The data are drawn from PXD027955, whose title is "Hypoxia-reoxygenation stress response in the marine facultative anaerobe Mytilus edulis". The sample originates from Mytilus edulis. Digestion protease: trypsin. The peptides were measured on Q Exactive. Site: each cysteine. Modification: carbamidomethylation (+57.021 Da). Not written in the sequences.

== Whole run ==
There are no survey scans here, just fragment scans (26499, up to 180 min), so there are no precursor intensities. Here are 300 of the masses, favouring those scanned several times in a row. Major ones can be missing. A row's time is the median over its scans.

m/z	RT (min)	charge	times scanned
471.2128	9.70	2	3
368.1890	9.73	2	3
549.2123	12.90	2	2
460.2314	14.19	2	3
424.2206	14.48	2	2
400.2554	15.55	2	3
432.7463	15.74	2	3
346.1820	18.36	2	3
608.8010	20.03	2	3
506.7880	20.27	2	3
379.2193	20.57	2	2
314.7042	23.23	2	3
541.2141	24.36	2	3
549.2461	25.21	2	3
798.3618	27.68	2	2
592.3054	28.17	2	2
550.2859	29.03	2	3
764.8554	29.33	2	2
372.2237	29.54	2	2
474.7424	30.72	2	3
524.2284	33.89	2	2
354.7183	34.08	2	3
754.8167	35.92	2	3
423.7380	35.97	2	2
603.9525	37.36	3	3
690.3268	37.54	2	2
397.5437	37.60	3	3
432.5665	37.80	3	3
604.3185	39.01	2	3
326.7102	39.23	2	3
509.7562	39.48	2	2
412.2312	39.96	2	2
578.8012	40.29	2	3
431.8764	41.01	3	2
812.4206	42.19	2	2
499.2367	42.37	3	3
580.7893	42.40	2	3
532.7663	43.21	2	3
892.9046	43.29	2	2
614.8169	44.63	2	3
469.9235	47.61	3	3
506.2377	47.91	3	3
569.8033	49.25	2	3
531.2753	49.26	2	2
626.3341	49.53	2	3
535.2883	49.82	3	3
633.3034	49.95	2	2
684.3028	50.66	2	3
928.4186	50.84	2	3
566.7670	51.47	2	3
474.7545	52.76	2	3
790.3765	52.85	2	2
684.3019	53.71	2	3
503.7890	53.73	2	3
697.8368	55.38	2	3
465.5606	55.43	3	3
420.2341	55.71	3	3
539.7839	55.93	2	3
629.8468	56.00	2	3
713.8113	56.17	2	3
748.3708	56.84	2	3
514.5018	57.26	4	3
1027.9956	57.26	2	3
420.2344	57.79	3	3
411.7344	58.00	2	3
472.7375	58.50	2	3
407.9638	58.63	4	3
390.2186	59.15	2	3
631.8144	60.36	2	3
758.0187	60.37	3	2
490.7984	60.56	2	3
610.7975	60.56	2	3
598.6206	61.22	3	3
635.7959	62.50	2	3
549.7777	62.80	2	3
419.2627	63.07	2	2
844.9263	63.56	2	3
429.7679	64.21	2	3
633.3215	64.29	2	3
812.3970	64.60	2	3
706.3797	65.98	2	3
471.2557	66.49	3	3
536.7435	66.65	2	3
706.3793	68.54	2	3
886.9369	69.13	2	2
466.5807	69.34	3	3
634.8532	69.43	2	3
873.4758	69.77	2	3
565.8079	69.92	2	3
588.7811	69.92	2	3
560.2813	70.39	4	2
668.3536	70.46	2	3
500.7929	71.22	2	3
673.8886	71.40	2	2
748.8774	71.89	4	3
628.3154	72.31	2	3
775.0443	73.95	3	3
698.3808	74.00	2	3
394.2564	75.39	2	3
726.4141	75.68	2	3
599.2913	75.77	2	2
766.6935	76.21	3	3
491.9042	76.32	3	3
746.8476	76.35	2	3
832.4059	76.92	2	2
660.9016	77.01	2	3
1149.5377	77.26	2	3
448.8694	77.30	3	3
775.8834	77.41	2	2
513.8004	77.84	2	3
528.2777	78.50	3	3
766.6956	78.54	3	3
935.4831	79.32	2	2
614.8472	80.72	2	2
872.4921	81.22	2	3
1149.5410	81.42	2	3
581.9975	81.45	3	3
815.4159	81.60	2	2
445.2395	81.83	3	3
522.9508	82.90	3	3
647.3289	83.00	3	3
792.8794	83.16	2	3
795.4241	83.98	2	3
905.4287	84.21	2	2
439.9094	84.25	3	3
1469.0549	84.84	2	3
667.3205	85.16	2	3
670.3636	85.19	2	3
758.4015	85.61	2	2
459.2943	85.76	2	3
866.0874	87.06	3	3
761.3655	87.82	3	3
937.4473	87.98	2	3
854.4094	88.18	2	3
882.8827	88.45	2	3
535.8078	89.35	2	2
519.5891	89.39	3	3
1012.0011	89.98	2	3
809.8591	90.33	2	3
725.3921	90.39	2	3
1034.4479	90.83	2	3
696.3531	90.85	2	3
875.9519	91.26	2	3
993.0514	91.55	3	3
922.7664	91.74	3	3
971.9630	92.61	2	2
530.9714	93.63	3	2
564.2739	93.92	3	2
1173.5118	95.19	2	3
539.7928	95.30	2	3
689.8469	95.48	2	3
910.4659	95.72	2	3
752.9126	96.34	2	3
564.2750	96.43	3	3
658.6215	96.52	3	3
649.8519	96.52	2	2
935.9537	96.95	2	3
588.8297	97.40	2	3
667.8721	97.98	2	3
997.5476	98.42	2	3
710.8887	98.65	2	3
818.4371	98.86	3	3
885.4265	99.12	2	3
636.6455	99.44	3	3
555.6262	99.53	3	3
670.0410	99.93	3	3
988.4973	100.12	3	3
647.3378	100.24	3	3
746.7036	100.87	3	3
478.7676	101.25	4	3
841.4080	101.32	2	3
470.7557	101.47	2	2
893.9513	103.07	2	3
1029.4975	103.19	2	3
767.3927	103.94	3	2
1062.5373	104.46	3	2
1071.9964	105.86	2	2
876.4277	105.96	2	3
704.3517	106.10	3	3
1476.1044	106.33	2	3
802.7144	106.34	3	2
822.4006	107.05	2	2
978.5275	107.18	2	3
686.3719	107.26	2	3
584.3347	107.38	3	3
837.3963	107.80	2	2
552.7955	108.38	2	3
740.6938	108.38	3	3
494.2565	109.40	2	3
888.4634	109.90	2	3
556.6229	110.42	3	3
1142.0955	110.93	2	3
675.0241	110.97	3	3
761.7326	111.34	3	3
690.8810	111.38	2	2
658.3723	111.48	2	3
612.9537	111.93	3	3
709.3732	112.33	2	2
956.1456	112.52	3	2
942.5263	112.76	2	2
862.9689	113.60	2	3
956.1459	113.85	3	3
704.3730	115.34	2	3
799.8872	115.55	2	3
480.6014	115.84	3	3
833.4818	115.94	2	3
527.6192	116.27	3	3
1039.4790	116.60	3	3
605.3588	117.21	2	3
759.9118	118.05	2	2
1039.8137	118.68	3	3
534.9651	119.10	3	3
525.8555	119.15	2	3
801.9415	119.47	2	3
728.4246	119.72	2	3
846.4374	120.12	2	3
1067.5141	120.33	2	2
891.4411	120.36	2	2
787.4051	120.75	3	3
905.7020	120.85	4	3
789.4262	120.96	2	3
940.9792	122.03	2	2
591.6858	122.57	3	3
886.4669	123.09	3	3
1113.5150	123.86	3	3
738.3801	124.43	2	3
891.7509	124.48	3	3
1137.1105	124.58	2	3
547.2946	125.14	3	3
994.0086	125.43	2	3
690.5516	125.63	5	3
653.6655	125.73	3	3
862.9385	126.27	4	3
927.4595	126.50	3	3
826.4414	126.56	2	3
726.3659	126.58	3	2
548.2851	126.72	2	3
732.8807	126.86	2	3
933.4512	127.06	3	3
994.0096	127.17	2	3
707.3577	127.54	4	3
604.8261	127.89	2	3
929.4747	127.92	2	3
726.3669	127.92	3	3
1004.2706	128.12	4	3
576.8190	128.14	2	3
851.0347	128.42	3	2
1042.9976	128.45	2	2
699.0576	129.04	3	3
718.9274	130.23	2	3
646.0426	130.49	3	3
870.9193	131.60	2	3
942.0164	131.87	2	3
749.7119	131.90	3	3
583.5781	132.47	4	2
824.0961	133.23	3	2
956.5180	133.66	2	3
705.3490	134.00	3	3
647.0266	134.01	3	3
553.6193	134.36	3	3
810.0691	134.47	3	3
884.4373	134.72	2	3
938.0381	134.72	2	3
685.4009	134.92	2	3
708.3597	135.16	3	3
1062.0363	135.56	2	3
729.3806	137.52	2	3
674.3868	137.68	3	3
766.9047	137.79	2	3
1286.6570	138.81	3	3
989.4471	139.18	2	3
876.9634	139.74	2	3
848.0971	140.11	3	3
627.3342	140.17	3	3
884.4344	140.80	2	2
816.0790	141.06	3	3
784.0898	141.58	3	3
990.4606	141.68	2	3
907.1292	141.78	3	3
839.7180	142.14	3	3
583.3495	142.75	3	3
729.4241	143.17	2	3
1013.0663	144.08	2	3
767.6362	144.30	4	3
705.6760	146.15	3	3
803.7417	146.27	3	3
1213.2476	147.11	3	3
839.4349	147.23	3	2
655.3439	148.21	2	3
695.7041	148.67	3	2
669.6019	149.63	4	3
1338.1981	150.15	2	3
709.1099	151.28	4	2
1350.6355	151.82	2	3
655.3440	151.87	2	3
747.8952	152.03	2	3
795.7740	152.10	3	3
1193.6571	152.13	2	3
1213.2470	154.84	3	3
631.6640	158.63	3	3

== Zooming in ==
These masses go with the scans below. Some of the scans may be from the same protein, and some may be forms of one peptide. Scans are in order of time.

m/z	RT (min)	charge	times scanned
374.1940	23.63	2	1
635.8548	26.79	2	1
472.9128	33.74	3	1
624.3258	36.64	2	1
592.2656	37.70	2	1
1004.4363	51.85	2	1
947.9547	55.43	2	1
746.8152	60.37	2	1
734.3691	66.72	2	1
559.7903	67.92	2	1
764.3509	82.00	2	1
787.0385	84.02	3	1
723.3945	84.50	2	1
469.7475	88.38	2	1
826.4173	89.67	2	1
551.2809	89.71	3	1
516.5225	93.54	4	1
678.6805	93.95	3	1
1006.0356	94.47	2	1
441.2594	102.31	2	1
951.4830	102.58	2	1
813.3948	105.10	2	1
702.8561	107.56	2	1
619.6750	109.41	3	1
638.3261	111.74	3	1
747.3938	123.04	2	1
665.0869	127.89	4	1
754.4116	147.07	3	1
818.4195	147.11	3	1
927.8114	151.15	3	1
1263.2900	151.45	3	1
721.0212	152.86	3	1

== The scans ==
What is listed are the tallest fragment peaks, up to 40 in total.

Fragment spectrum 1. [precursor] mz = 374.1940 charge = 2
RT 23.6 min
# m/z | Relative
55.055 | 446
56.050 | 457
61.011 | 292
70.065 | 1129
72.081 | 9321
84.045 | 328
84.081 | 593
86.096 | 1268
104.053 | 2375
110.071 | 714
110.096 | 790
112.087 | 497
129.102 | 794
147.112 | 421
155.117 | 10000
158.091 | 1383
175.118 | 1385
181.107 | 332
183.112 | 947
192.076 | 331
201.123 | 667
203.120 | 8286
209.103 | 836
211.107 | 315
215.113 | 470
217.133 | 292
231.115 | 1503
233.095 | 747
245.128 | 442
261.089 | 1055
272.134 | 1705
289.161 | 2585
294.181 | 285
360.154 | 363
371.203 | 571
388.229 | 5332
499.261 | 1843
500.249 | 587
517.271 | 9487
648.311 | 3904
Shortlist:
  VMEVGGR	99%
Fragment assignments:
72.081: imm. V
84.045: imm. E-H2O
104.053: imm. M
112.087: imm. R-NH3
158.091: y1-NH3
175.118: y1
203.120: a2
215.113: y2-NH3
231.115: b2
233.095: int ME-CO
261.089: int ME
272.134: y3-NH3
289.161: y3
360.154: b3
371.203: y4-NH3
388.229: y4
499.261: y5-H2O
500.249: y5-NH3
517.271: y5
648.311: y6

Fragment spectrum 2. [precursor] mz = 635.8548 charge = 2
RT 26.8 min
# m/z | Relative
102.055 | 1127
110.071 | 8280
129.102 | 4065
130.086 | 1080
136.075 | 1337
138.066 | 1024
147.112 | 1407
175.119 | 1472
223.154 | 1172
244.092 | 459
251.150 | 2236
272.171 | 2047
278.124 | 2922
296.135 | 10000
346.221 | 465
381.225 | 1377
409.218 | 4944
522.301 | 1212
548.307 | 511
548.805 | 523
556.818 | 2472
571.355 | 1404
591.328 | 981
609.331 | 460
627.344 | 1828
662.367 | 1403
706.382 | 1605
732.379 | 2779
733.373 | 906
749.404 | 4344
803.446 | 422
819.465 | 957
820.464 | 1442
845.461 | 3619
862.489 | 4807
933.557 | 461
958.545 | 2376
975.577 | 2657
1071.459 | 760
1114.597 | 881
Shortlist:
  SAHLISAYRPR	99%
Fragment assignments:
110.071: imm. H
136.075: imm. Y
175.119: y1
223.154: int HL-CO
251.150: int HL
272.171: y2
278.124: b3-H2O
296.135: b3
381.225: a4
409.218: b4
522.301: b5
548.307: y9-NH3^2
548.805: y9-NH3^2 13C
556.818: y9^2
609.331: b6
627.344: precursor-NH3^2
662.367: y5
732.379: y6-NH3
749.404: y6
845.461: y7-NH3
862.489: y7
958.545: y8-NH3
975.577: y8

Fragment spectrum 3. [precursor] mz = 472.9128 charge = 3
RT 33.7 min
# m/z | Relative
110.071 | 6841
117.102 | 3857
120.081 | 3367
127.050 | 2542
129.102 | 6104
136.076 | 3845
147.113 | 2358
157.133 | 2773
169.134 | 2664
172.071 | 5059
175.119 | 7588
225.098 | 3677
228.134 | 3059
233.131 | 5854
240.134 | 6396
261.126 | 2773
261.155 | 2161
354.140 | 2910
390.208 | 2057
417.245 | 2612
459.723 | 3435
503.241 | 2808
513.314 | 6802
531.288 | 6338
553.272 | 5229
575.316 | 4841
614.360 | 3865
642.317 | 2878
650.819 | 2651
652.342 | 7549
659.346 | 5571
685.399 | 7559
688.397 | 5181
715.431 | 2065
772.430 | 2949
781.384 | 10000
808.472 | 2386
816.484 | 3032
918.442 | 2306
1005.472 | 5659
Shortlist:
  VQAISHEVYSQR	99%
Fragment assignments:
110.071: imm. H
136.076: imm. Y
175.119: y1
228.134: b2
354.140: int SHE
390.208: y3
459.723: y7^2
503.241: y8^2
553.272: y4
650.819: y11-NH3^2
652.342: y5
781.384: y6
918.442: y7
1005.472: y8

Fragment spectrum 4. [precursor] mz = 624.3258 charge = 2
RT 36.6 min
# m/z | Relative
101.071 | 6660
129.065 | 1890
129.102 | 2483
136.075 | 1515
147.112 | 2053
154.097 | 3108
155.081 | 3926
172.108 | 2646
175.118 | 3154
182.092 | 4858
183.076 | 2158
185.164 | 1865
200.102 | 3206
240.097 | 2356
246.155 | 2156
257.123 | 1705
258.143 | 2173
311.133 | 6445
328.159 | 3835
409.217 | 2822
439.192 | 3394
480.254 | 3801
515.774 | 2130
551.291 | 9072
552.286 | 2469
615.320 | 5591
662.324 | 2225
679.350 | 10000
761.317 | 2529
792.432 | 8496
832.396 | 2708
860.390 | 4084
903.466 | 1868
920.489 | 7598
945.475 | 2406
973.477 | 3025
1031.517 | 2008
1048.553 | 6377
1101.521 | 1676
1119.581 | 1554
Shortlist:
  QAQQLQAAYAR	99%
Fragment assignments:
101.071: a1
136.075: imm. Y
172.108: a2
175.118: y1
182.092: b2-H2O
183.076: b2-NH3
200.102: b2
246.155: y2
257.123: int QQ
311.133: b3-NH3
328.159: b3
409.217: y3
439.192: b4-NH3
480.254: y4
551.291: y5
615.320: precursor-H2O^2
662.324: y6-NH3
679.350: y6
792.432: y7
903.466: y8-NH3
920.489: y8
1031.517: y9-NH3
1048.553: y9
1119.581: y10

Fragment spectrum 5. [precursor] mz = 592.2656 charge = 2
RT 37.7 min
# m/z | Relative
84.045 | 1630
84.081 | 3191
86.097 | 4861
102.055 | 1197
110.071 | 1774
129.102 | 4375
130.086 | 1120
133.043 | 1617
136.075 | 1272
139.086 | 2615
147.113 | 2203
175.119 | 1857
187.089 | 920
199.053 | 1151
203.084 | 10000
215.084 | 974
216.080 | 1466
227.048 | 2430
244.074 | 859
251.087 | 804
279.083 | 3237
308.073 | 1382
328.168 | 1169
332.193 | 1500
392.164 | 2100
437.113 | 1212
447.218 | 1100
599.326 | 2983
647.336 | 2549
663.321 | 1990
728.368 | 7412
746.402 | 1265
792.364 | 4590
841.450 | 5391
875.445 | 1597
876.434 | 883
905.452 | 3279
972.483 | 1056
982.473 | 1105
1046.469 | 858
Shortlist:
  CM[+15.9949]EVSLDGQK at M+1	85%
Fragment assignments:
84.045: imm. E-H2O
84.081: imm. K-NH3
86.097: imm. L/I
102.055: imm. E
129.102: y1-H2O
130.086: y1-NH3
133.043: a1
147.113: y1
244.074: b2-CH4SO
308.073: b2
332.193: y3
437.113: b3
447.218: y4
647.336: y6
746.402: y7
875.445: y8

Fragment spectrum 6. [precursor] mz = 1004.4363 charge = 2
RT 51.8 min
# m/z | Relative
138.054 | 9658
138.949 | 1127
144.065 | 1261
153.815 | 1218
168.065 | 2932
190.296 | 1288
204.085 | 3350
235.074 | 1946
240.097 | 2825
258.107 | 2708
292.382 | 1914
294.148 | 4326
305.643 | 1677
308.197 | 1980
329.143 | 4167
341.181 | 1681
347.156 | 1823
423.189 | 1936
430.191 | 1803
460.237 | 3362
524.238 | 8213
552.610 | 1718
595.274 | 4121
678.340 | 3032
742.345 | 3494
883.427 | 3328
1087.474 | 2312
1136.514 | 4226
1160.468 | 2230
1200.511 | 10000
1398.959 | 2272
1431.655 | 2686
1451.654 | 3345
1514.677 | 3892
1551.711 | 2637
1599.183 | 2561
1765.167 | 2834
Shortlist:
  SSTAM[+15.9949]SNINESQFATEM[+15.9949]K	90%
Fragment assignments:
258.107: b3-H2O
294.148: y2
329.143: b4-H2O
347.156: b4
423.189: y3
430.191: b5-CH4SO
460.237: y4-CH4SO
524.238: y4
595.274: y5
678.340: y6-CH4SO
742.345: y6
1136.514: y10-CH4SO
1200.511: y10
1514.677: y13

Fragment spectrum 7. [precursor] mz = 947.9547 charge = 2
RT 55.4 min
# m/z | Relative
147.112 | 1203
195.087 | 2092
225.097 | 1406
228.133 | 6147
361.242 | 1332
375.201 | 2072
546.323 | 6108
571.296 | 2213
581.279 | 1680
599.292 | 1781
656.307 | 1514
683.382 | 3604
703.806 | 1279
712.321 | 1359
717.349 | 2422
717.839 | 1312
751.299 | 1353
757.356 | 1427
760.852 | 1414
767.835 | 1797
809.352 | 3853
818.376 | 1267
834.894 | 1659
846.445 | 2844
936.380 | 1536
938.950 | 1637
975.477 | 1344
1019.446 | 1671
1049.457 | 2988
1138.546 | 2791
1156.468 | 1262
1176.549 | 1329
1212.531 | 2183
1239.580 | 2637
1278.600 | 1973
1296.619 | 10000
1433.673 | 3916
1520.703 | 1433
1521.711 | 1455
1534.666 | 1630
Shortlist:
  LNFSHGTYEYHGQTIK	99%
Fragment assignments:
147.112: y1
195.087: int HG
225.097: int SH
228.133: b2
361.242: y3
375.201: b3
546.323: y5
571.296: a5
581.279: b5-H2O
599.292: b5
656.307: b6
683.382: y6
703.806: b12^2
717.349: y12^2
757.356: b7
760.852: y13^2
767.835: b13^2
809.352: b14-H2O^2
846.445: y7
938.950: precursor-H2O^2
975.477: y8
1049.457: b9
1138.546: y9
1212.531: b10
1239.580: y10
1278.600: y11-H2O
1296.619: y11
1433.673: y12
1520.703: y13
1521.711: y13 13C
1534.666: b13

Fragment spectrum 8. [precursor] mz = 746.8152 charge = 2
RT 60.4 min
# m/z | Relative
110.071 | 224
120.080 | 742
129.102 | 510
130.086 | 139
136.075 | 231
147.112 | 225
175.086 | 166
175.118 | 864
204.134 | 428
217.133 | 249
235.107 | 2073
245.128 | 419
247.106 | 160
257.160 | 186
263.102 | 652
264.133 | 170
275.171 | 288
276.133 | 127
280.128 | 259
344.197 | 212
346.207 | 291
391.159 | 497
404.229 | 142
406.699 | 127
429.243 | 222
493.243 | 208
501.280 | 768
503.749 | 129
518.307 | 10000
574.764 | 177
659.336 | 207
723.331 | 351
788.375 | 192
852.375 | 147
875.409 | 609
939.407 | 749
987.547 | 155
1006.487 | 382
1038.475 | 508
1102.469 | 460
Shortlist:
  DFQYSETEM[+15.9949]AAGK	99%
Fragment assignments:
120.080: imm. F
129.102: y1-H2O
130.086: y1-NH3
136.075: imm. Y
147.112: y1
204.134: y2
235.107: a2
257.160: y3-H2O
263.102: b2
275.171: y3
346.207: y4
391.159: b3
429.243: y5-CH4SO
493.243: y5
659.336: y7-CH4SO
723.331: y7
788.375: y8-CH4SO
852.375: y8
875.409: y9-CH4SO
939.407: y9
1038.475: y10-CH4SO
1102.469: y10

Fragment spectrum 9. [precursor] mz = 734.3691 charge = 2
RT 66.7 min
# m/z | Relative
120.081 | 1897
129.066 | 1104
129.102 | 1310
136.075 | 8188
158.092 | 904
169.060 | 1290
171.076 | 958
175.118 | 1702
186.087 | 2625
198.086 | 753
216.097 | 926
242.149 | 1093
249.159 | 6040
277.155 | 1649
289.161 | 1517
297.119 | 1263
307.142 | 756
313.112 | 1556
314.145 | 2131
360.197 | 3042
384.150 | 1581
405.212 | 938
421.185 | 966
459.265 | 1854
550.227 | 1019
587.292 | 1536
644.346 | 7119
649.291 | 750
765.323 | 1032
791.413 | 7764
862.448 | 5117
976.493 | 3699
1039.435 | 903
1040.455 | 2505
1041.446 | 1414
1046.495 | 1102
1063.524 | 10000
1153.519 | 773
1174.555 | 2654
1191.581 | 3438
Shortlist: unknown

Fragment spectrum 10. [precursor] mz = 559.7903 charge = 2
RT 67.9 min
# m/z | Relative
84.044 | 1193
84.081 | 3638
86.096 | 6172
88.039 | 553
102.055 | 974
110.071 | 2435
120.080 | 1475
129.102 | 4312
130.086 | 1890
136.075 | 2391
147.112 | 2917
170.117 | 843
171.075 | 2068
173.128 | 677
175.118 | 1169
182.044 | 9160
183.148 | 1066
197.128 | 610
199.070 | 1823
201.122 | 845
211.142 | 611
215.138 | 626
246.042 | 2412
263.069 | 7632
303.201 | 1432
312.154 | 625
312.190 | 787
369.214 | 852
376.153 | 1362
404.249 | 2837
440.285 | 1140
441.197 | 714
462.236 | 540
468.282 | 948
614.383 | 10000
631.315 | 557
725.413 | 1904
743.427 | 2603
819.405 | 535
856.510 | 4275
Shortlist:
  DM[+15.9949]LEPITGVK	99%
Fragment assignments:
84.044: imm. E-H2O
84.081: imm. K-NH3
86.096: imm. L/I
88.039: a1
102.055: imm. E
129.102: y1-H2O
130.086: y1-NH3
147.112: y1
183.148: int PI-CO
197.128: int IT-H2O
199.070: b2-CH4SO
211.142: int PI
215.138: int IT
263.069: b2
303.201: y3
312.154: b3-CH4SO
312.190: int PIT
369.214: int PITG
376.153: b3
404.249: y4
441.197: b4-CH4SO
468.282: int PITGV
614.383: y6
725.413: y7-H2O
743.427: y7
856.510: y8

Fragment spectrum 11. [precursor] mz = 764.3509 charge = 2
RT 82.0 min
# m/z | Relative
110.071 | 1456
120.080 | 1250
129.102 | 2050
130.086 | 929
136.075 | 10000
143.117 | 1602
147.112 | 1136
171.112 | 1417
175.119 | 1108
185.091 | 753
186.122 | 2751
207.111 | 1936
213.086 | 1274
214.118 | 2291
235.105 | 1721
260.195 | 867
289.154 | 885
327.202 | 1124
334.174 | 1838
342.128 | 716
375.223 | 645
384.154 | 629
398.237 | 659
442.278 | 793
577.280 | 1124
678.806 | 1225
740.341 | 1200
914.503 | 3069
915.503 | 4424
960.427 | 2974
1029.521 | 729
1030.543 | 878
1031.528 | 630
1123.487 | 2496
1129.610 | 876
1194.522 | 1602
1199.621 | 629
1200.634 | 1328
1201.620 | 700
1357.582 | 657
Shortlist:
  VAYAYGYYSDDLK	99%
Fragment assignments:
129.102: y1-H2O
130.086: y1-NH3
136.075: imm. Y
143.117: a2
147.112: y1
171.112: b2
207.111: int AY-CO
235.105: int AY
260.195: y2
334.174: b3
375.223: y3
384.154: int YGY
577.280: y5
740.341: y6
960.427: y8
1123.487: y9
1194.522: y10
1357.582: y11

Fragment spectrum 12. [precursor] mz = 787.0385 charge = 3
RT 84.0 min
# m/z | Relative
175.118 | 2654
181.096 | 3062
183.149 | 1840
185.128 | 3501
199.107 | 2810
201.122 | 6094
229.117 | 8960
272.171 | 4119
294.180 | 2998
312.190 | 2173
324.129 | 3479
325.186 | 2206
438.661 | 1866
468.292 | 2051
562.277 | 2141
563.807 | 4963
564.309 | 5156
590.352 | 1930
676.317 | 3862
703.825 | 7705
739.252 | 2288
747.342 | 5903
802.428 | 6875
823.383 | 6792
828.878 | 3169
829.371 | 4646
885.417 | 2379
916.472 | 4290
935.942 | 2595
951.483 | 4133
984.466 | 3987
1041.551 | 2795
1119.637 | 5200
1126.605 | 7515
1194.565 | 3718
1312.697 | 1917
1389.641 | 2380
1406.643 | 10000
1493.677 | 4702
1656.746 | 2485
Shortlist:
  VEYPTLYSPDNEKFNCVQR	99%
Fragment assignments:
175.118: y1
181.096: int PT-H2O
199.107: int PT
201.122: a2
229.117: b2
294.180: int PTL-H2O
312.190: int PTL
562.277: y4
676.317: y5
703.825: y11^2
747.342: y12^2
823.383: y6
828.878: y13^2
885.417: y14^2
935.942: y15^2
951.483: y7
984.466: y16^2
1194.565: y9
1406.643: y11
1493.677: y12
1656.746: y13
Probable co-eluting peptide: ALFDPINPDKDTVK (2+), giving b2 185.128, y5 590.352, y7 802.428, y8 916.472, y10 1126.605

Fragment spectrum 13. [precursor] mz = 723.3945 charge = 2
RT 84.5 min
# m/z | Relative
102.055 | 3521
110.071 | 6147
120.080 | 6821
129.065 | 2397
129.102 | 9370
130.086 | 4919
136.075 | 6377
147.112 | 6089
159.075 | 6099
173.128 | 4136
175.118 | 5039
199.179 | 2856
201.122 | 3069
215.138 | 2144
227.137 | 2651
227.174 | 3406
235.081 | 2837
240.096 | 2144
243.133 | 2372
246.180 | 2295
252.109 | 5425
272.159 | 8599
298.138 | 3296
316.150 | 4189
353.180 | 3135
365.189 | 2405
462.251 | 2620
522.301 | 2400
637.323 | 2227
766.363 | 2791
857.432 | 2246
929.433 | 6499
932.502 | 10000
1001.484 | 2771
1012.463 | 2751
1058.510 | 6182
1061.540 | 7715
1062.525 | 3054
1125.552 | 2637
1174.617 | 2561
Shortlist:
  TGLLEGGASAEVTLK	90%
Fragment assignments:
102.055: imm. E
129.102: y1-H2O
130.086: y1-NH3
147.112: y1
159.075: b2
272.159: b3
857.432: b10
932.502: y10
1061.540: y11
1174.617: y12

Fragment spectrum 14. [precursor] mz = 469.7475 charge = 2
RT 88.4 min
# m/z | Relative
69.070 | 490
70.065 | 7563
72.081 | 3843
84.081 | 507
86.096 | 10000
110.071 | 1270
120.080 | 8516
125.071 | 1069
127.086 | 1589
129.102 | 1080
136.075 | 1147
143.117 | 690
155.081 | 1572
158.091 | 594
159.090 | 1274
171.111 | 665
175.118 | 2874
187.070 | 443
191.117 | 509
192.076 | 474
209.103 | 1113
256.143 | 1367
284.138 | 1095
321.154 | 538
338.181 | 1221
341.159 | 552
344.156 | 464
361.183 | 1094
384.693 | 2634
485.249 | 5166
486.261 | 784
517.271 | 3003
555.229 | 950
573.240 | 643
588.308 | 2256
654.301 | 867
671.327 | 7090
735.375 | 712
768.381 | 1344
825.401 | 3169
Shortlist:
  IGPWFYR	99%
Fragment assignments:
70.065: imm. P
86.096: imm. L/I
120.080: imm. F
127.086: int GP-CO
136.075: imm. Y
143.117: a2
155.081: int GP
158.091: y1-NH3
159.090: imm. W
171.111: b2
175.118: y1
256.143: int PW-CO
284.138: int PW
321.154: y2-NH3
338.181: y2
341.159: int GPW
384.693: y5^2
485.249: y3
654.301: y4-NH3
671.327: y4
768.381: y5
825.401: y6

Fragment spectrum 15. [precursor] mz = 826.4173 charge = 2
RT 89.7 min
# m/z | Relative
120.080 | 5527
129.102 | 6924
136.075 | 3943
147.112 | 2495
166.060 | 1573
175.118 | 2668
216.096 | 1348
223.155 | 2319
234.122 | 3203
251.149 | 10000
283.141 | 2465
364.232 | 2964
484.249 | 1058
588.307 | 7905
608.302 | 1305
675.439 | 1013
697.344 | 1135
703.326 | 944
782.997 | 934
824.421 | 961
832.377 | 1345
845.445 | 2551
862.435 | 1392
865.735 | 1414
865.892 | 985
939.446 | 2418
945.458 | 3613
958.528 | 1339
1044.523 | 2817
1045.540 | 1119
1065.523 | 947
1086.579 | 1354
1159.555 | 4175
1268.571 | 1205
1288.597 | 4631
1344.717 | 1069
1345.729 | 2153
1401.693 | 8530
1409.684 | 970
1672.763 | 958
Shortlist:
  LHLEDVLEDSPQTR	99%
Fragment assignments:
175.118: y1
223.155: a2
251.149: b2
364.232: b3
484.249: y4-NH3
588.307: y5
608.302: b5
832.377: y7
945.458: y8
1044.523: y9
1159.555: y10
1288.597: y11

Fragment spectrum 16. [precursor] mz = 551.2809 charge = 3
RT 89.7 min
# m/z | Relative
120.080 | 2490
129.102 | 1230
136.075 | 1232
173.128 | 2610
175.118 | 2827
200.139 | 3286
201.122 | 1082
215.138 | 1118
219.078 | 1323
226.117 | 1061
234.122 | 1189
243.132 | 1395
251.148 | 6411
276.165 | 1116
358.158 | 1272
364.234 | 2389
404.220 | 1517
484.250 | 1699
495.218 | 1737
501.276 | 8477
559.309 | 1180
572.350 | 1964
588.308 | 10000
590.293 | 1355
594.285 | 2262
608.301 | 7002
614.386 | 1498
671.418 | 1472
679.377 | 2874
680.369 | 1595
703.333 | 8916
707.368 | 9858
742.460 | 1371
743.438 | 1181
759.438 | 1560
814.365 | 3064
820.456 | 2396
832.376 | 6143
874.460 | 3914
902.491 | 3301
Same neutral mass as scan 15, in a different charge state and at about the same time. Recurring here: scan 15's b2, b3, b5, y1, y5 and y7.
Shortlist:
  LHLEDVLEDSPQTR	99%
Fragment assignments:
175.118: y1
215.138: int LE-CO
226.117: int PQ
243.132: int LE
251.148: b2
276.165: y2
358.158: int LED
364.234: b3
404.220: y3
484.250: y4-NH3
495.218: int HLED
501.276: y4
588.308: y5
590.293: b5-H2O
608.301: b5
679.377: a6
703.333: y6
707.368: b6
814.365: y7-H2O
820.456: b7
832.376: y7

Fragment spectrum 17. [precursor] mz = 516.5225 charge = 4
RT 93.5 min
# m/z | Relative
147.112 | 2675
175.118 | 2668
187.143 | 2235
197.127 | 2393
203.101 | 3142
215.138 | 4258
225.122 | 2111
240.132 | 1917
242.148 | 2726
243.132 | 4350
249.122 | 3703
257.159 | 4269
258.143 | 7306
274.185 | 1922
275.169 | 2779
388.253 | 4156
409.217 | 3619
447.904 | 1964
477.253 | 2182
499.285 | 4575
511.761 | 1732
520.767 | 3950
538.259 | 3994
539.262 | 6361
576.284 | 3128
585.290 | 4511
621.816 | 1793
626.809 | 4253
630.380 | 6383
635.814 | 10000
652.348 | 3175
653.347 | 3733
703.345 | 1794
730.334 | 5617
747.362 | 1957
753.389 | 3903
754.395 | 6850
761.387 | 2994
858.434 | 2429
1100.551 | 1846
Shortlist:
  TEDRLDKIESM[+15.9949]VIELQK	90%
Fragment assignments:
147.112: y1
203.101: a2
257.159: y2-H2O
258.143: y2-NH3
275.169: y2
388.253: y3
477.253: b8-H2O^2
499.285: y4-H2O
585.290: b10-H2O^2
630.380: y5
730.334: b6
858.434: b7
1100.551: b9

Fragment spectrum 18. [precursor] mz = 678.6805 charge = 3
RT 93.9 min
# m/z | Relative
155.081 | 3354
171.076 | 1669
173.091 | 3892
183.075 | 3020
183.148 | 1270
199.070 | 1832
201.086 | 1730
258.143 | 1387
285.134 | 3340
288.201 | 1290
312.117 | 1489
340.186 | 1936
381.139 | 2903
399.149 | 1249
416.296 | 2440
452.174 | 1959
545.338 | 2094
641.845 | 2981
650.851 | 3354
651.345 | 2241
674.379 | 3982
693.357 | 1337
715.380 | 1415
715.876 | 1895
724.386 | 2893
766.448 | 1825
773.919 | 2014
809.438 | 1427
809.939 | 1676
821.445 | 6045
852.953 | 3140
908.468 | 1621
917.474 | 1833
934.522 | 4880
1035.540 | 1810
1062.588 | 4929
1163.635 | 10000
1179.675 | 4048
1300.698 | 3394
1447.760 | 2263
Shortlist:
  EAESAVFHTQLFEELRK	99%
Fragment assignments:
173.091: a2
183.075: b2-H2O
201.086: b2
258.143: int SAV
285.134: int FH
312.117: b3-H2O
399.149: b4-H2O
416.296: y3
545.338: y4
641.845: y10-H2O^2
650.851: y10^2
674.379: y5
715.380: y11-H2O^2
715.876: y11-NH3^2
724.386: y11^2
773.919: y12^2
809.438: y13^2
809.939: y13^2 13C
821.445: y6
852.953: y14^2
908.468: y15-H2O^2
917.474: y15^2
1062.588: y8
1163.635: y9
1300.698: y10
1447.760: y11

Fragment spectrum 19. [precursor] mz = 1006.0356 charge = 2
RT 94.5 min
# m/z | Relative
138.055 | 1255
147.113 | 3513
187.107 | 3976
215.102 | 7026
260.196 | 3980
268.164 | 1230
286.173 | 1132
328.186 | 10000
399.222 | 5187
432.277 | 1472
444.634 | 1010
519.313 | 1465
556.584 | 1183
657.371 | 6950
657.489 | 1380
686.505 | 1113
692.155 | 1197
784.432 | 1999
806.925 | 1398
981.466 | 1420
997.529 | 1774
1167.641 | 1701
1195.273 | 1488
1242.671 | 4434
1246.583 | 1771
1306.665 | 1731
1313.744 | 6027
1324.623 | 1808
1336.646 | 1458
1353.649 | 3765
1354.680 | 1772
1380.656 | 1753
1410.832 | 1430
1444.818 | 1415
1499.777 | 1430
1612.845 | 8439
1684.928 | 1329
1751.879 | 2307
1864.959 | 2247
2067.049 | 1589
Shortlist:
  DVLAPSDGPREELISTAIK	90%
Fragment assignments:
147.113: y1
187.107: a2
215.102: b2
260.196: y2
268.164: int TAI-H2O
286.173: int TAI
328.186: b3
399.222: b4
432.277: y4
519.313: y5
657.371: y12^2
806.925: y15^2
997.529: precursor-NH3^2
1313.744: y12
1612.845: y15
1751.879: b17
1864.959: b18

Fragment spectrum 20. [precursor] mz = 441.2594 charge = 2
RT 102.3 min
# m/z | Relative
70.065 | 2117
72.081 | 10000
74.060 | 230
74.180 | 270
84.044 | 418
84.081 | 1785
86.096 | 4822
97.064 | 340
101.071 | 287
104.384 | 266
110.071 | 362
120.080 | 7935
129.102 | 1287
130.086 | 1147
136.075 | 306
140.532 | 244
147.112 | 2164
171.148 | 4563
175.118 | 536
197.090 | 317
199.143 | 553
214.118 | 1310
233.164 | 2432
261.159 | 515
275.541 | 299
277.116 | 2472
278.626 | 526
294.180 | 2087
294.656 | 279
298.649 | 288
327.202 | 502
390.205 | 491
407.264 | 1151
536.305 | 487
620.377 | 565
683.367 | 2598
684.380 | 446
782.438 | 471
Shortlist:
  VVFELFK	99%
Fragment assignments:
72.081: imm. V
84.044: imm. E-H2O
84.081: imm. K-NH3
86.096: imm. L/I
120.080: imm. F
129.102: y1-H2O
130.086: y1-NH3
147.112: y1
171.148: a2
199.143: b2
233.164: int LF-CO
261.159: int LF
277.116: int FE
294.180: y2
407.264: y3
536.305: y4
683.367: y5
782.438: y6

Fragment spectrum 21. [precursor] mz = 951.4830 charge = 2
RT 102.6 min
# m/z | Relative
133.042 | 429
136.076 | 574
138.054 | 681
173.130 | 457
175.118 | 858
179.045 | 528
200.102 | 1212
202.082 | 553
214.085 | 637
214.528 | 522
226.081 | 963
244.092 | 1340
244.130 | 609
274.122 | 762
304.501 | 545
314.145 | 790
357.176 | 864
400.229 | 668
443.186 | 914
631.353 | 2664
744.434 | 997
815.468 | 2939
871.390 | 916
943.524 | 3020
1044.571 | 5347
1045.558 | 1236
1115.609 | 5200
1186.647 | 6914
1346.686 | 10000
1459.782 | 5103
Shortlist:
  AQNELCAATQALSQQLR	99%
Fragment assignments:
133.042: imm. C(cam)
175.118: y1
200.102: b2
226.081: int NE-H2O
244.092: int NE
244.130: int AAT
274.122: int LC
314.145: b3
357.176: int NEL
443.186: b4
631.353: y5
744.434: y6
815.468: y7
943.524: y8
1044.571: y9
1115.609: y10
1186.647: y11
1346.686: y12
1459.782: y13

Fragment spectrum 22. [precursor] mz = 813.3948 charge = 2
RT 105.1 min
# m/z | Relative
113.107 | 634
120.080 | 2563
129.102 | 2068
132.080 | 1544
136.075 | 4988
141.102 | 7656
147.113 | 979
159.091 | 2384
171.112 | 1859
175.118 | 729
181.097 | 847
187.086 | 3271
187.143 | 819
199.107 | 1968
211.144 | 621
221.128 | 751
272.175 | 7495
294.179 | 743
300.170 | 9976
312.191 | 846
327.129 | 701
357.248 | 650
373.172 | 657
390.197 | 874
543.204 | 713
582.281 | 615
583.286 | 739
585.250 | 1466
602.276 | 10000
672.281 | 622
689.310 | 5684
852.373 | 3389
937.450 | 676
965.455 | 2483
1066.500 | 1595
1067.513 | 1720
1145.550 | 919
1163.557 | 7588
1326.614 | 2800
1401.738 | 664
Shortlist:
  IWYPTLYSPDNEK	99%
Fragment assignments:
129.102: y1-H2O
136.075: imm. Y
147.113: y1
159.091: imm. W
171.112: int PT-CO
181.097: int PT-H2O
199.107: int PT
272.175: a2
294.179: int PTL-H2O
300.170: b2
312.191: int PTL
327.129: int PDN
373.172: y3-NH3
390.197: y3
582.281: y10^2
585.250: y5-NH3
602.276: y5
672.281: y6-NH3
689.310: y6
852.373: y7
965.455: y8
1066.500: y9
1067.513: y9 13C
1145.550: y10-H2O
1163.557: y10
1326.614: y11

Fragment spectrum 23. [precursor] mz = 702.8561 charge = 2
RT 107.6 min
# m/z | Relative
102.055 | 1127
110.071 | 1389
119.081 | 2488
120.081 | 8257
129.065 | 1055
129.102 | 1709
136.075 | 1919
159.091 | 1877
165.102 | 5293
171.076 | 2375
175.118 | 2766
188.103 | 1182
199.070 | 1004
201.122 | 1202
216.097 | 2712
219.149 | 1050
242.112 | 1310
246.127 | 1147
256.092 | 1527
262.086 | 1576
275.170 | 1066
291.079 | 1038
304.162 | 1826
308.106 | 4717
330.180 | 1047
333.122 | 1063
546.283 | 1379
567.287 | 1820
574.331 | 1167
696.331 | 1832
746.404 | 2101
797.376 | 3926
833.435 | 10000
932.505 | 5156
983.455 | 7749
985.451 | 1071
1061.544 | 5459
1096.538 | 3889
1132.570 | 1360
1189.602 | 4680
Shortlist:
  TCAAAGWIWIAGK	90%
Fragment assignments:
129.102: y1-H2O
159.091: imm. W
262.086: b2
275.170: y3
333.122: b3
574.331: y5
Probable co-eluting peptide: FCIWTESAFSR (2+), giving y1 175.118, b2 308.106, y5 567.287, y6 696.331, y7 797.376, y8 983.455, y9 1096.538

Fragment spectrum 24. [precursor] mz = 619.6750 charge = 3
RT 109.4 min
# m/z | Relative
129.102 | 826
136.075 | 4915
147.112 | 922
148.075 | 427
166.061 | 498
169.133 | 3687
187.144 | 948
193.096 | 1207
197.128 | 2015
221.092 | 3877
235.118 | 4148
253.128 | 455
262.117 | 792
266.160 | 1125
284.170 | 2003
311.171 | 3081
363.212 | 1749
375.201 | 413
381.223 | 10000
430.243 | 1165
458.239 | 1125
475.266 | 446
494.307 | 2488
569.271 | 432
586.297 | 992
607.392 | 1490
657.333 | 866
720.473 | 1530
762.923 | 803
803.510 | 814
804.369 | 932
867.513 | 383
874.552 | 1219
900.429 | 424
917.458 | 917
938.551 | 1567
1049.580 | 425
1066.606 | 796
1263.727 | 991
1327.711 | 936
Shortlist:
  YGLPVNFQAM[+15.9949]LLLPHK	99%
Fragment assignments:
129.102: y1-H2O
136.075: imm. Y
147.112: y1
169.133: int PV-CO
193.096: a2
197.128: int PV
221.092: b2
235.118: int PH
262.117: int NF
266.160: y2-H2O
284.170: y2
311.171: int PVN
363.212: y3-H2O
381.223: y3
458.239: int PVNF
494.307: y4
586.297: int PVNFQ
607.392: y5
657.333: int PVNFQA
720.473: y6
803.510: y7-CH4SO
867.513: y7
874.552: y8-CH4SO
938.551: y8
1049.580: y9-NH3
1066.606: y9
1327.711: y11

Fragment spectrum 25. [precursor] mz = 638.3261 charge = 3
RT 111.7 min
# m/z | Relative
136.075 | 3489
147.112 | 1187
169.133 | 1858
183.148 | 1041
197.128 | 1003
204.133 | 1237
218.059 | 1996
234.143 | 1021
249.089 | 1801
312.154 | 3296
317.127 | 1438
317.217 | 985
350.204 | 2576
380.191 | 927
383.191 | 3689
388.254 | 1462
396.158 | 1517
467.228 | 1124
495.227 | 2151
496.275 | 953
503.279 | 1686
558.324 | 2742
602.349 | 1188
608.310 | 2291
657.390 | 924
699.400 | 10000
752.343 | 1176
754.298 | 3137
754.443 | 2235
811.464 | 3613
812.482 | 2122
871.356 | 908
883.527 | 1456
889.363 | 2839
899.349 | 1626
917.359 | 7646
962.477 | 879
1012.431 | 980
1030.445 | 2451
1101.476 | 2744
Shortlist:
  ELHSDDGYLALPVDALGK	99%
Fragment assignments:
136.075: imm. Y
147.112: y1
169.133: int PV-CO
197.128: int PV
204.133: y2
312.154: int PVD
317.217: y3
350.204: y7^2
380.191: b3
383.191: int PVDA
388.254: y4
467.228: b4
496.275: int PVDAL
503.279: y5
602.349: y6
699.400: y7
754.298: b7
812.482: y8
883.527: y9
889.363: a8
899.349: b8-H2O
917.359: b8
1012.431: b9-H2O
1030.445: b9
1101.476: b10

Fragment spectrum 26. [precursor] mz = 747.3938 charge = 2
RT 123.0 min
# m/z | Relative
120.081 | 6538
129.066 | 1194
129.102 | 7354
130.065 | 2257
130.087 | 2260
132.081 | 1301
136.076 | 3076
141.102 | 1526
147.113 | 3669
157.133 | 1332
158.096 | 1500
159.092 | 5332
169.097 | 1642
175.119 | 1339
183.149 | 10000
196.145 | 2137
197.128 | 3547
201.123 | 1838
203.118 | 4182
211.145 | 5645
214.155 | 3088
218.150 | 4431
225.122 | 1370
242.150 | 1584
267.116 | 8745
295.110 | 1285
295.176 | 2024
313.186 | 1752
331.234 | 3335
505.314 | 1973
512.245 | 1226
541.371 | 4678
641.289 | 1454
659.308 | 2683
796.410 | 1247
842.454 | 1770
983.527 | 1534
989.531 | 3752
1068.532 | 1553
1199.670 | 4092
Shortlist:
  M[+15.9949]FPLFADDPILAK	90%
Fragment assignments:
120.081: imm. F
129.102: y1-H2O
130.087: y1-NH3
147.113: y1
201.123: y2-NH3
218.150: y2
267.116: a2
295.110: b2
331.234: y3
541.371: y5
659.308: int PLFADD
989.531: y9
1199.670: y11

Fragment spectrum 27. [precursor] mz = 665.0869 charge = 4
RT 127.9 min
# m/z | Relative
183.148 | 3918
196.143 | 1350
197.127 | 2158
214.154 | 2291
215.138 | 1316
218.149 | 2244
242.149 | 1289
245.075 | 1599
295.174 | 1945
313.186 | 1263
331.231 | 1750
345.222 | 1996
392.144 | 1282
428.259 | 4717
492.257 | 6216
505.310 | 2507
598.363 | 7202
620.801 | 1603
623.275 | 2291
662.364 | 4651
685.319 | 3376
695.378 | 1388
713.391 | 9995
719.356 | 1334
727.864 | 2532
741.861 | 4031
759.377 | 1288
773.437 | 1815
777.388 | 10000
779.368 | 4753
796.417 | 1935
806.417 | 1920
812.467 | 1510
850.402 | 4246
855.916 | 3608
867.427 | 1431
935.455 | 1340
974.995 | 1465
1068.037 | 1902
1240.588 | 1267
Shortlist:
  IENHEGVAKFDEILDAVDGIM[+15.9949]VAR	90%
Fragment assignments:
215.138: a2
245.075: int DE
345.222: y3
392.144: int FDE
428.259: y4-CH4SO
492.257: y4
598.363: y6-CH4SO
620.801: b11^2
623.275: b5
662.364: y6
685.319: b12^2
713.391: y7-CH4SO
741.861: b13^2
759.377: y7-H2O
777.388: y7
779.368: b7
850.402: b8
855.916: b15^2
1240.588: b11

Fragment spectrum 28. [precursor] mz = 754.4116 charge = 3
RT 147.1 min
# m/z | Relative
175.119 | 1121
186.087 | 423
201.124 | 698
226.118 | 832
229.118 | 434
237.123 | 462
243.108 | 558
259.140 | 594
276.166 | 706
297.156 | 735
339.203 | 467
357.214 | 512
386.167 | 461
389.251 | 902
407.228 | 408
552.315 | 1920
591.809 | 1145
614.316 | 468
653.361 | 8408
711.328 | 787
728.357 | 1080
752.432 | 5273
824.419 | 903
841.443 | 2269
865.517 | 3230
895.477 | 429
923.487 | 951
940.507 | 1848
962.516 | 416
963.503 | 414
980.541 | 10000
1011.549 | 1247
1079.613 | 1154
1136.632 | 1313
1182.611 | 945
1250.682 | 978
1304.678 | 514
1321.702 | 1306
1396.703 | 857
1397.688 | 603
Shortlist:
  DKLQENLVANGVDLVTYLTR	99%
Fragment assignments:
175.119: y1
186.087: int AN
201.124: int VT
226.118: b2-H2O
229.118: int DL
243.108: int ANG
259.140: y2-NH3
276.166: y2
339.203: b3-H2O
357.214: b3
386.167: int NGVD
389.251: y3
552.315: y4
591.809: b11^2
614.316: b5
653.361: y5
711.328: b6-NH3
728.357: b6
752.432: y6
824.419: b7-NH3
841.443: b7
865.517: y7
923.487: b8-NH3
940.507: b8
980.541: y8
1011.549: b9
1079.613: y9
1136.632: y10
1182.611: b11
1250.682: y11
1304.678: y12-NH3
1321.702: y12
1396.703: b13

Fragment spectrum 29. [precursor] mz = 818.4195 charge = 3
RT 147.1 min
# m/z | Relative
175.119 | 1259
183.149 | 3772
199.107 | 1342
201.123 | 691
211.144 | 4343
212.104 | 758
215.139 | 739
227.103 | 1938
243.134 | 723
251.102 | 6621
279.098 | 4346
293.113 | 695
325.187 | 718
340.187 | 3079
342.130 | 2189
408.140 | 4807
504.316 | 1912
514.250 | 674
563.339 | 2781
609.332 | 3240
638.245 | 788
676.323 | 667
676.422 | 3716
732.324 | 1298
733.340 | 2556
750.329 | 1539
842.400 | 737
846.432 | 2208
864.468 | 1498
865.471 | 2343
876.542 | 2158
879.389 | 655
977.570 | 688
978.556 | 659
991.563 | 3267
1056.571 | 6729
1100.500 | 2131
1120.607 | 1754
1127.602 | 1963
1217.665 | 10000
Shortlist:
  DYEIQTFPLEPEDSILTTTLK	90%
Fragment assignments:
183.149: int PL-CO
199.107: int EP-CO
201.123: int SI
211.144: int PL
215.139: int LT
227.103: int EP
243.134: int EI
251.102: a2
279.098: b2
293.113: int YE
340.187: int PLE
342.130: int PED
408.140: b3
563.339: y5
609.332: y11^2
676.422: y6
732.324: b6-H2O
750.329: b6
876.542: y8
879.389: b7-H2O
991.563: y9
1120.607: y10
1217.665: y11

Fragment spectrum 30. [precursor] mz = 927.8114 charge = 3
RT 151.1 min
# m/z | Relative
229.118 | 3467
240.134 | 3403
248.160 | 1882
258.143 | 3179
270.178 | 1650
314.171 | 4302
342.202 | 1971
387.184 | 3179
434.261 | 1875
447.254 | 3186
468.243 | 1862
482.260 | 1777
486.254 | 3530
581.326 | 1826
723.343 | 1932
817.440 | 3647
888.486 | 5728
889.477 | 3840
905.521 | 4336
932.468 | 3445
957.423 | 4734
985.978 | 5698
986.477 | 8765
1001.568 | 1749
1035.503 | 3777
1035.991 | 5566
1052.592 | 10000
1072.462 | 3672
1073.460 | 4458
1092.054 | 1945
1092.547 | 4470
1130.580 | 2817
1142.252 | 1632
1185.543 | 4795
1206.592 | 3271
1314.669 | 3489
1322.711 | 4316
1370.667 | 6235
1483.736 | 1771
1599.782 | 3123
Shortlist:
  VGTLDILVGLSDDLGKLDAYCESVTK	99%
Fragment assignments:
240.134: b3-H2O
248.160: y2
258.143: b3
270.178: int LVG
342.202: int LDI
387.184: int GTLD
434.261: y4
468.243: b5-H2O
486.254: b5
581.326: b6-H2O
723.343: y6
957.423: y8
985.978: y18^2
986.477: y18^2 13C
1035.503: y19^2
1072.462: y9
1073.460: y9 13C
1092.054: y20^2
1092.547: y20^2 13C
1185.543: y10
1370.667: y12
1483.736: y13

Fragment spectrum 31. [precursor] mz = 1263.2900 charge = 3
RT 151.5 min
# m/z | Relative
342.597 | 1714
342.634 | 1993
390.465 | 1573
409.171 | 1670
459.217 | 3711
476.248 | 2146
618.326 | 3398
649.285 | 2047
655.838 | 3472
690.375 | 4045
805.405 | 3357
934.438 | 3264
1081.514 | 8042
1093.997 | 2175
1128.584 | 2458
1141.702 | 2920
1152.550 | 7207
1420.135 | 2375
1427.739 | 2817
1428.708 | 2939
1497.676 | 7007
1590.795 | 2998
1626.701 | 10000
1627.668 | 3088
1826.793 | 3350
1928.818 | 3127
Shortlist:
  FLGGDKPNLADLSVYGVLTSIEGCQAFEDTLNNTK at M+1	90%
Fragment assignments:
459.217: y4-NH3
476.248: y4
618.326: b6
655.838: b13-H2O^2
690.375: y6
805.405: y7
934.438: y8
1081.514: y9
1128.584: b11
1152.550: y10
1427.739: b14
1497.676: y13
1590.795: b15
1626.701: y14
1826.793: y16

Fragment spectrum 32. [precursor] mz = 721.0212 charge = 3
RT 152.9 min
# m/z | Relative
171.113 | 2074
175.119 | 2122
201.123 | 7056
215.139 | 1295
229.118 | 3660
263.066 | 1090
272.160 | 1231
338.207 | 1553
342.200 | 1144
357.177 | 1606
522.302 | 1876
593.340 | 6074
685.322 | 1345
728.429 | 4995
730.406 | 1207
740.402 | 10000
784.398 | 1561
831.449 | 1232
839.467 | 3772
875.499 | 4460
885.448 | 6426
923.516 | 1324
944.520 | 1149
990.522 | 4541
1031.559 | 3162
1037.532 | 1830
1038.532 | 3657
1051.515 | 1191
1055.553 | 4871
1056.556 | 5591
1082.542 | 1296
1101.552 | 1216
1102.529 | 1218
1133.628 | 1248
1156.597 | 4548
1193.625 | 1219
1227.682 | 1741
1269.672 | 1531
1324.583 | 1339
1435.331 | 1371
Shortlist:
  DLQFGVDQGVDM[+15.9949]VFASFIR at M+1	90%
Fragment assignments:
175.119: y1
201.123: a2
229.118: b2
357.177: b3
522.302: y4
593.340: y5
740.402: y6
839.467: y7
1193.625: y11-CH4SO

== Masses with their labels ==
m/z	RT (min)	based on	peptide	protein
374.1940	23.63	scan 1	VMEVGGR	Pyruvate kinase (A0A8S3U4G4)
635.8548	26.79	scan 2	SAHLISAYRPR	Pyruvate kinase (A0A8S3U4G4)
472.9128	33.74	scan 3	VQAISHEVYSQR	Peroxisomal membrane protein PEX14 (A0A8S3TNN7)
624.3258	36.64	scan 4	QAQQLQAAYAR	Pyruvate kinase (A0A8S3U4G4)
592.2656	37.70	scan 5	CM[+15.9949]EVSLDGQK at M+1	Polypeptide N-acetylgalactosaminyltransferase (A0A8S3RZH6)
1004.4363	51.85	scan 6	SSTAM[+15.9949]SNINESQFATEM[+15.9949]K	Peroxisomal membrane protein PEX14 (A0A8S3TNN7)
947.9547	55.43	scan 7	LNFSHGTYEYHGQTIK	Pyruvate kinase (A0A8S3U4G4)
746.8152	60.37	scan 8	DFQYSETEM[+15.9949]AAGK	V-type proton ATPase subunit C (A0A8S3T543)
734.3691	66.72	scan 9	unlabelled	-
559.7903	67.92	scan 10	DM[+15.9949]LEPITGVK	Pyruvate kinase (A0A8S3U4G4)
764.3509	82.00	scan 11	VAYAYGYYSDDLK	Glutathione S-transferase 3, mitochondrial (A0A8S3VIE3)
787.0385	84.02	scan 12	VEYPTLYSPDNEKFNCVQR	Glutathione S-transferase 3, mitochondrial (A0A8S3VIE3)
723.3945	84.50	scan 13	TGLLEGGASAEVTLK	Pyruvate kinase (A0A8S3U4G4)
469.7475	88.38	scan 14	IGPWFYR	Prostaglandin E synthase 2 (A0A8S3Q231)
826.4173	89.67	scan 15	LHLEDVLEDSPQTR	APPL1 (A0A8S3QWJ6)
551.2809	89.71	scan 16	LHLEDVLEDSPQTR	APPL1 (A0A8S3QWJ6)
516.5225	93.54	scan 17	TEDRLDKIESM[+15.9949]VIELQK	Peroxisomal membrane protein PEX14 (A0A8S3TNN7)
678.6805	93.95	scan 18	EAESAVFHTQLFEELRK	Pyruvate kinase (A0A8S3U4G4)
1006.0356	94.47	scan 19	DVLAPSDGPREELISTAIK	Peroxisomal membrane protein PEX14 (A0A8S3TNN7)
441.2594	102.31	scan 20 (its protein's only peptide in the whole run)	VVFELFK	peptidylprolyl isomerase (A0A8S3UFJ1) (rests on one peptide)
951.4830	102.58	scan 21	AQNELCAATQALSQQLR	APPL1 (A0A8S3QWJ6)
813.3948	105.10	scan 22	IWYPTLYSPDNEK	a variant or close relative of Glutathione S-transferase 3, mitochondrial (A0A8S3VIE3)
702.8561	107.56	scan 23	TCAAAGWIWIAGK	Glutathione S-transferase 3, mitochondrial (A0A8S3VIE3)
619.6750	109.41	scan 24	YGLPVNFQAM[+15.9949]LLLPHK	V-type proton ATPase subunit C (A0A8S3T543)
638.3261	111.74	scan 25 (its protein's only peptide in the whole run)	ELHSDDGYLALPVDALGK	IgGFc-binding protein N-terminal domain-containing protein (A0A8S3PQQ0) (rests on one peptide)
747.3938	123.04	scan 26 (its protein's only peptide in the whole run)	M[+15.9949]FPLFADDPILAK	N-acetyltransferase domain-containing protein (A0A8S3QDC0) (rests on one peptide)
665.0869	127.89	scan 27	IENHEGVAKFDEILDAVDGIM[+15.9949]VAR	Pyruvate kinase (A0A8S3U4G4)
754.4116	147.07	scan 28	DKLQENLVANGVDLVTYLTR	V-type proton ATPase subunit C (A0A8S3T543)
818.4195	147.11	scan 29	DYEIQTFPLEPEDSILTTTLK	APPL1 (A0A8S3QWJ6)
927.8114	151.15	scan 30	VGTLDILVGLSDDLGKLDAYCESVTK	V-type proton ATPase subunit C (A0A8S3T543)
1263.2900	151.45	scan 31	FLGGDKPNLADLSVYGVLTSIEGCQAFEDTLNNTK at M+1	Prostaglandin E synthase 2 (A0A8S3Q231)
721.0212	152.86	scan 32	DLQFGVDQGVDM[+15.9949]VFASFIR at M+1	Pyruvate kinase (A0A8S3U4G4)

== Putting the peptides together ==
- Scans 1, 2, 4, 7, 10, 13, 18, 27 and 32: 9 peptides of Pyruvate kinase (MEDL_53070, A0A8S3U4G4). These scans cover residues 140-150, 200-215, 243-257, 289-295, 350-368, 393-416, 455-471, 508-518 and 608-617 of its 651 residues.
- Scans 3, 6, 17 and 19: 4 peptides of Peroxisomal membrane protein PEX14 (MEDL_43298, A0A8S3TNN7). These scans cover residues 14-32, 145-161 and 188-217 of its 230 residues.
- Scans 8, 24, 28 and 30: 4 peptides of V-type proton ATPase subunit C (MEDL_39104, A0A8S3T543). These scans cover residues 15-40, 55-74, 220-232 and 280-295 of its 352 residues.
- Scans 11, 12, 22 and 23: 4 peptides of Glutathione S-transferase 3, mitochondrial (MEDL_67844, A0A8S3VIE3) or of its close relatives.
- Scans 14 and 31: 2 peptides of Prostaglandin E synthase 2 (MEDL_3533, A0A8S3Q231). These scans cover residues 316-357 of its 374 residues.
- Scans 15, 16, 21 and 29: 3 peptides of APPL1 (MEDL_13480, A0A8S3QWJ6). These scans cover residues 7-20 and 50-87 of its 484 residues.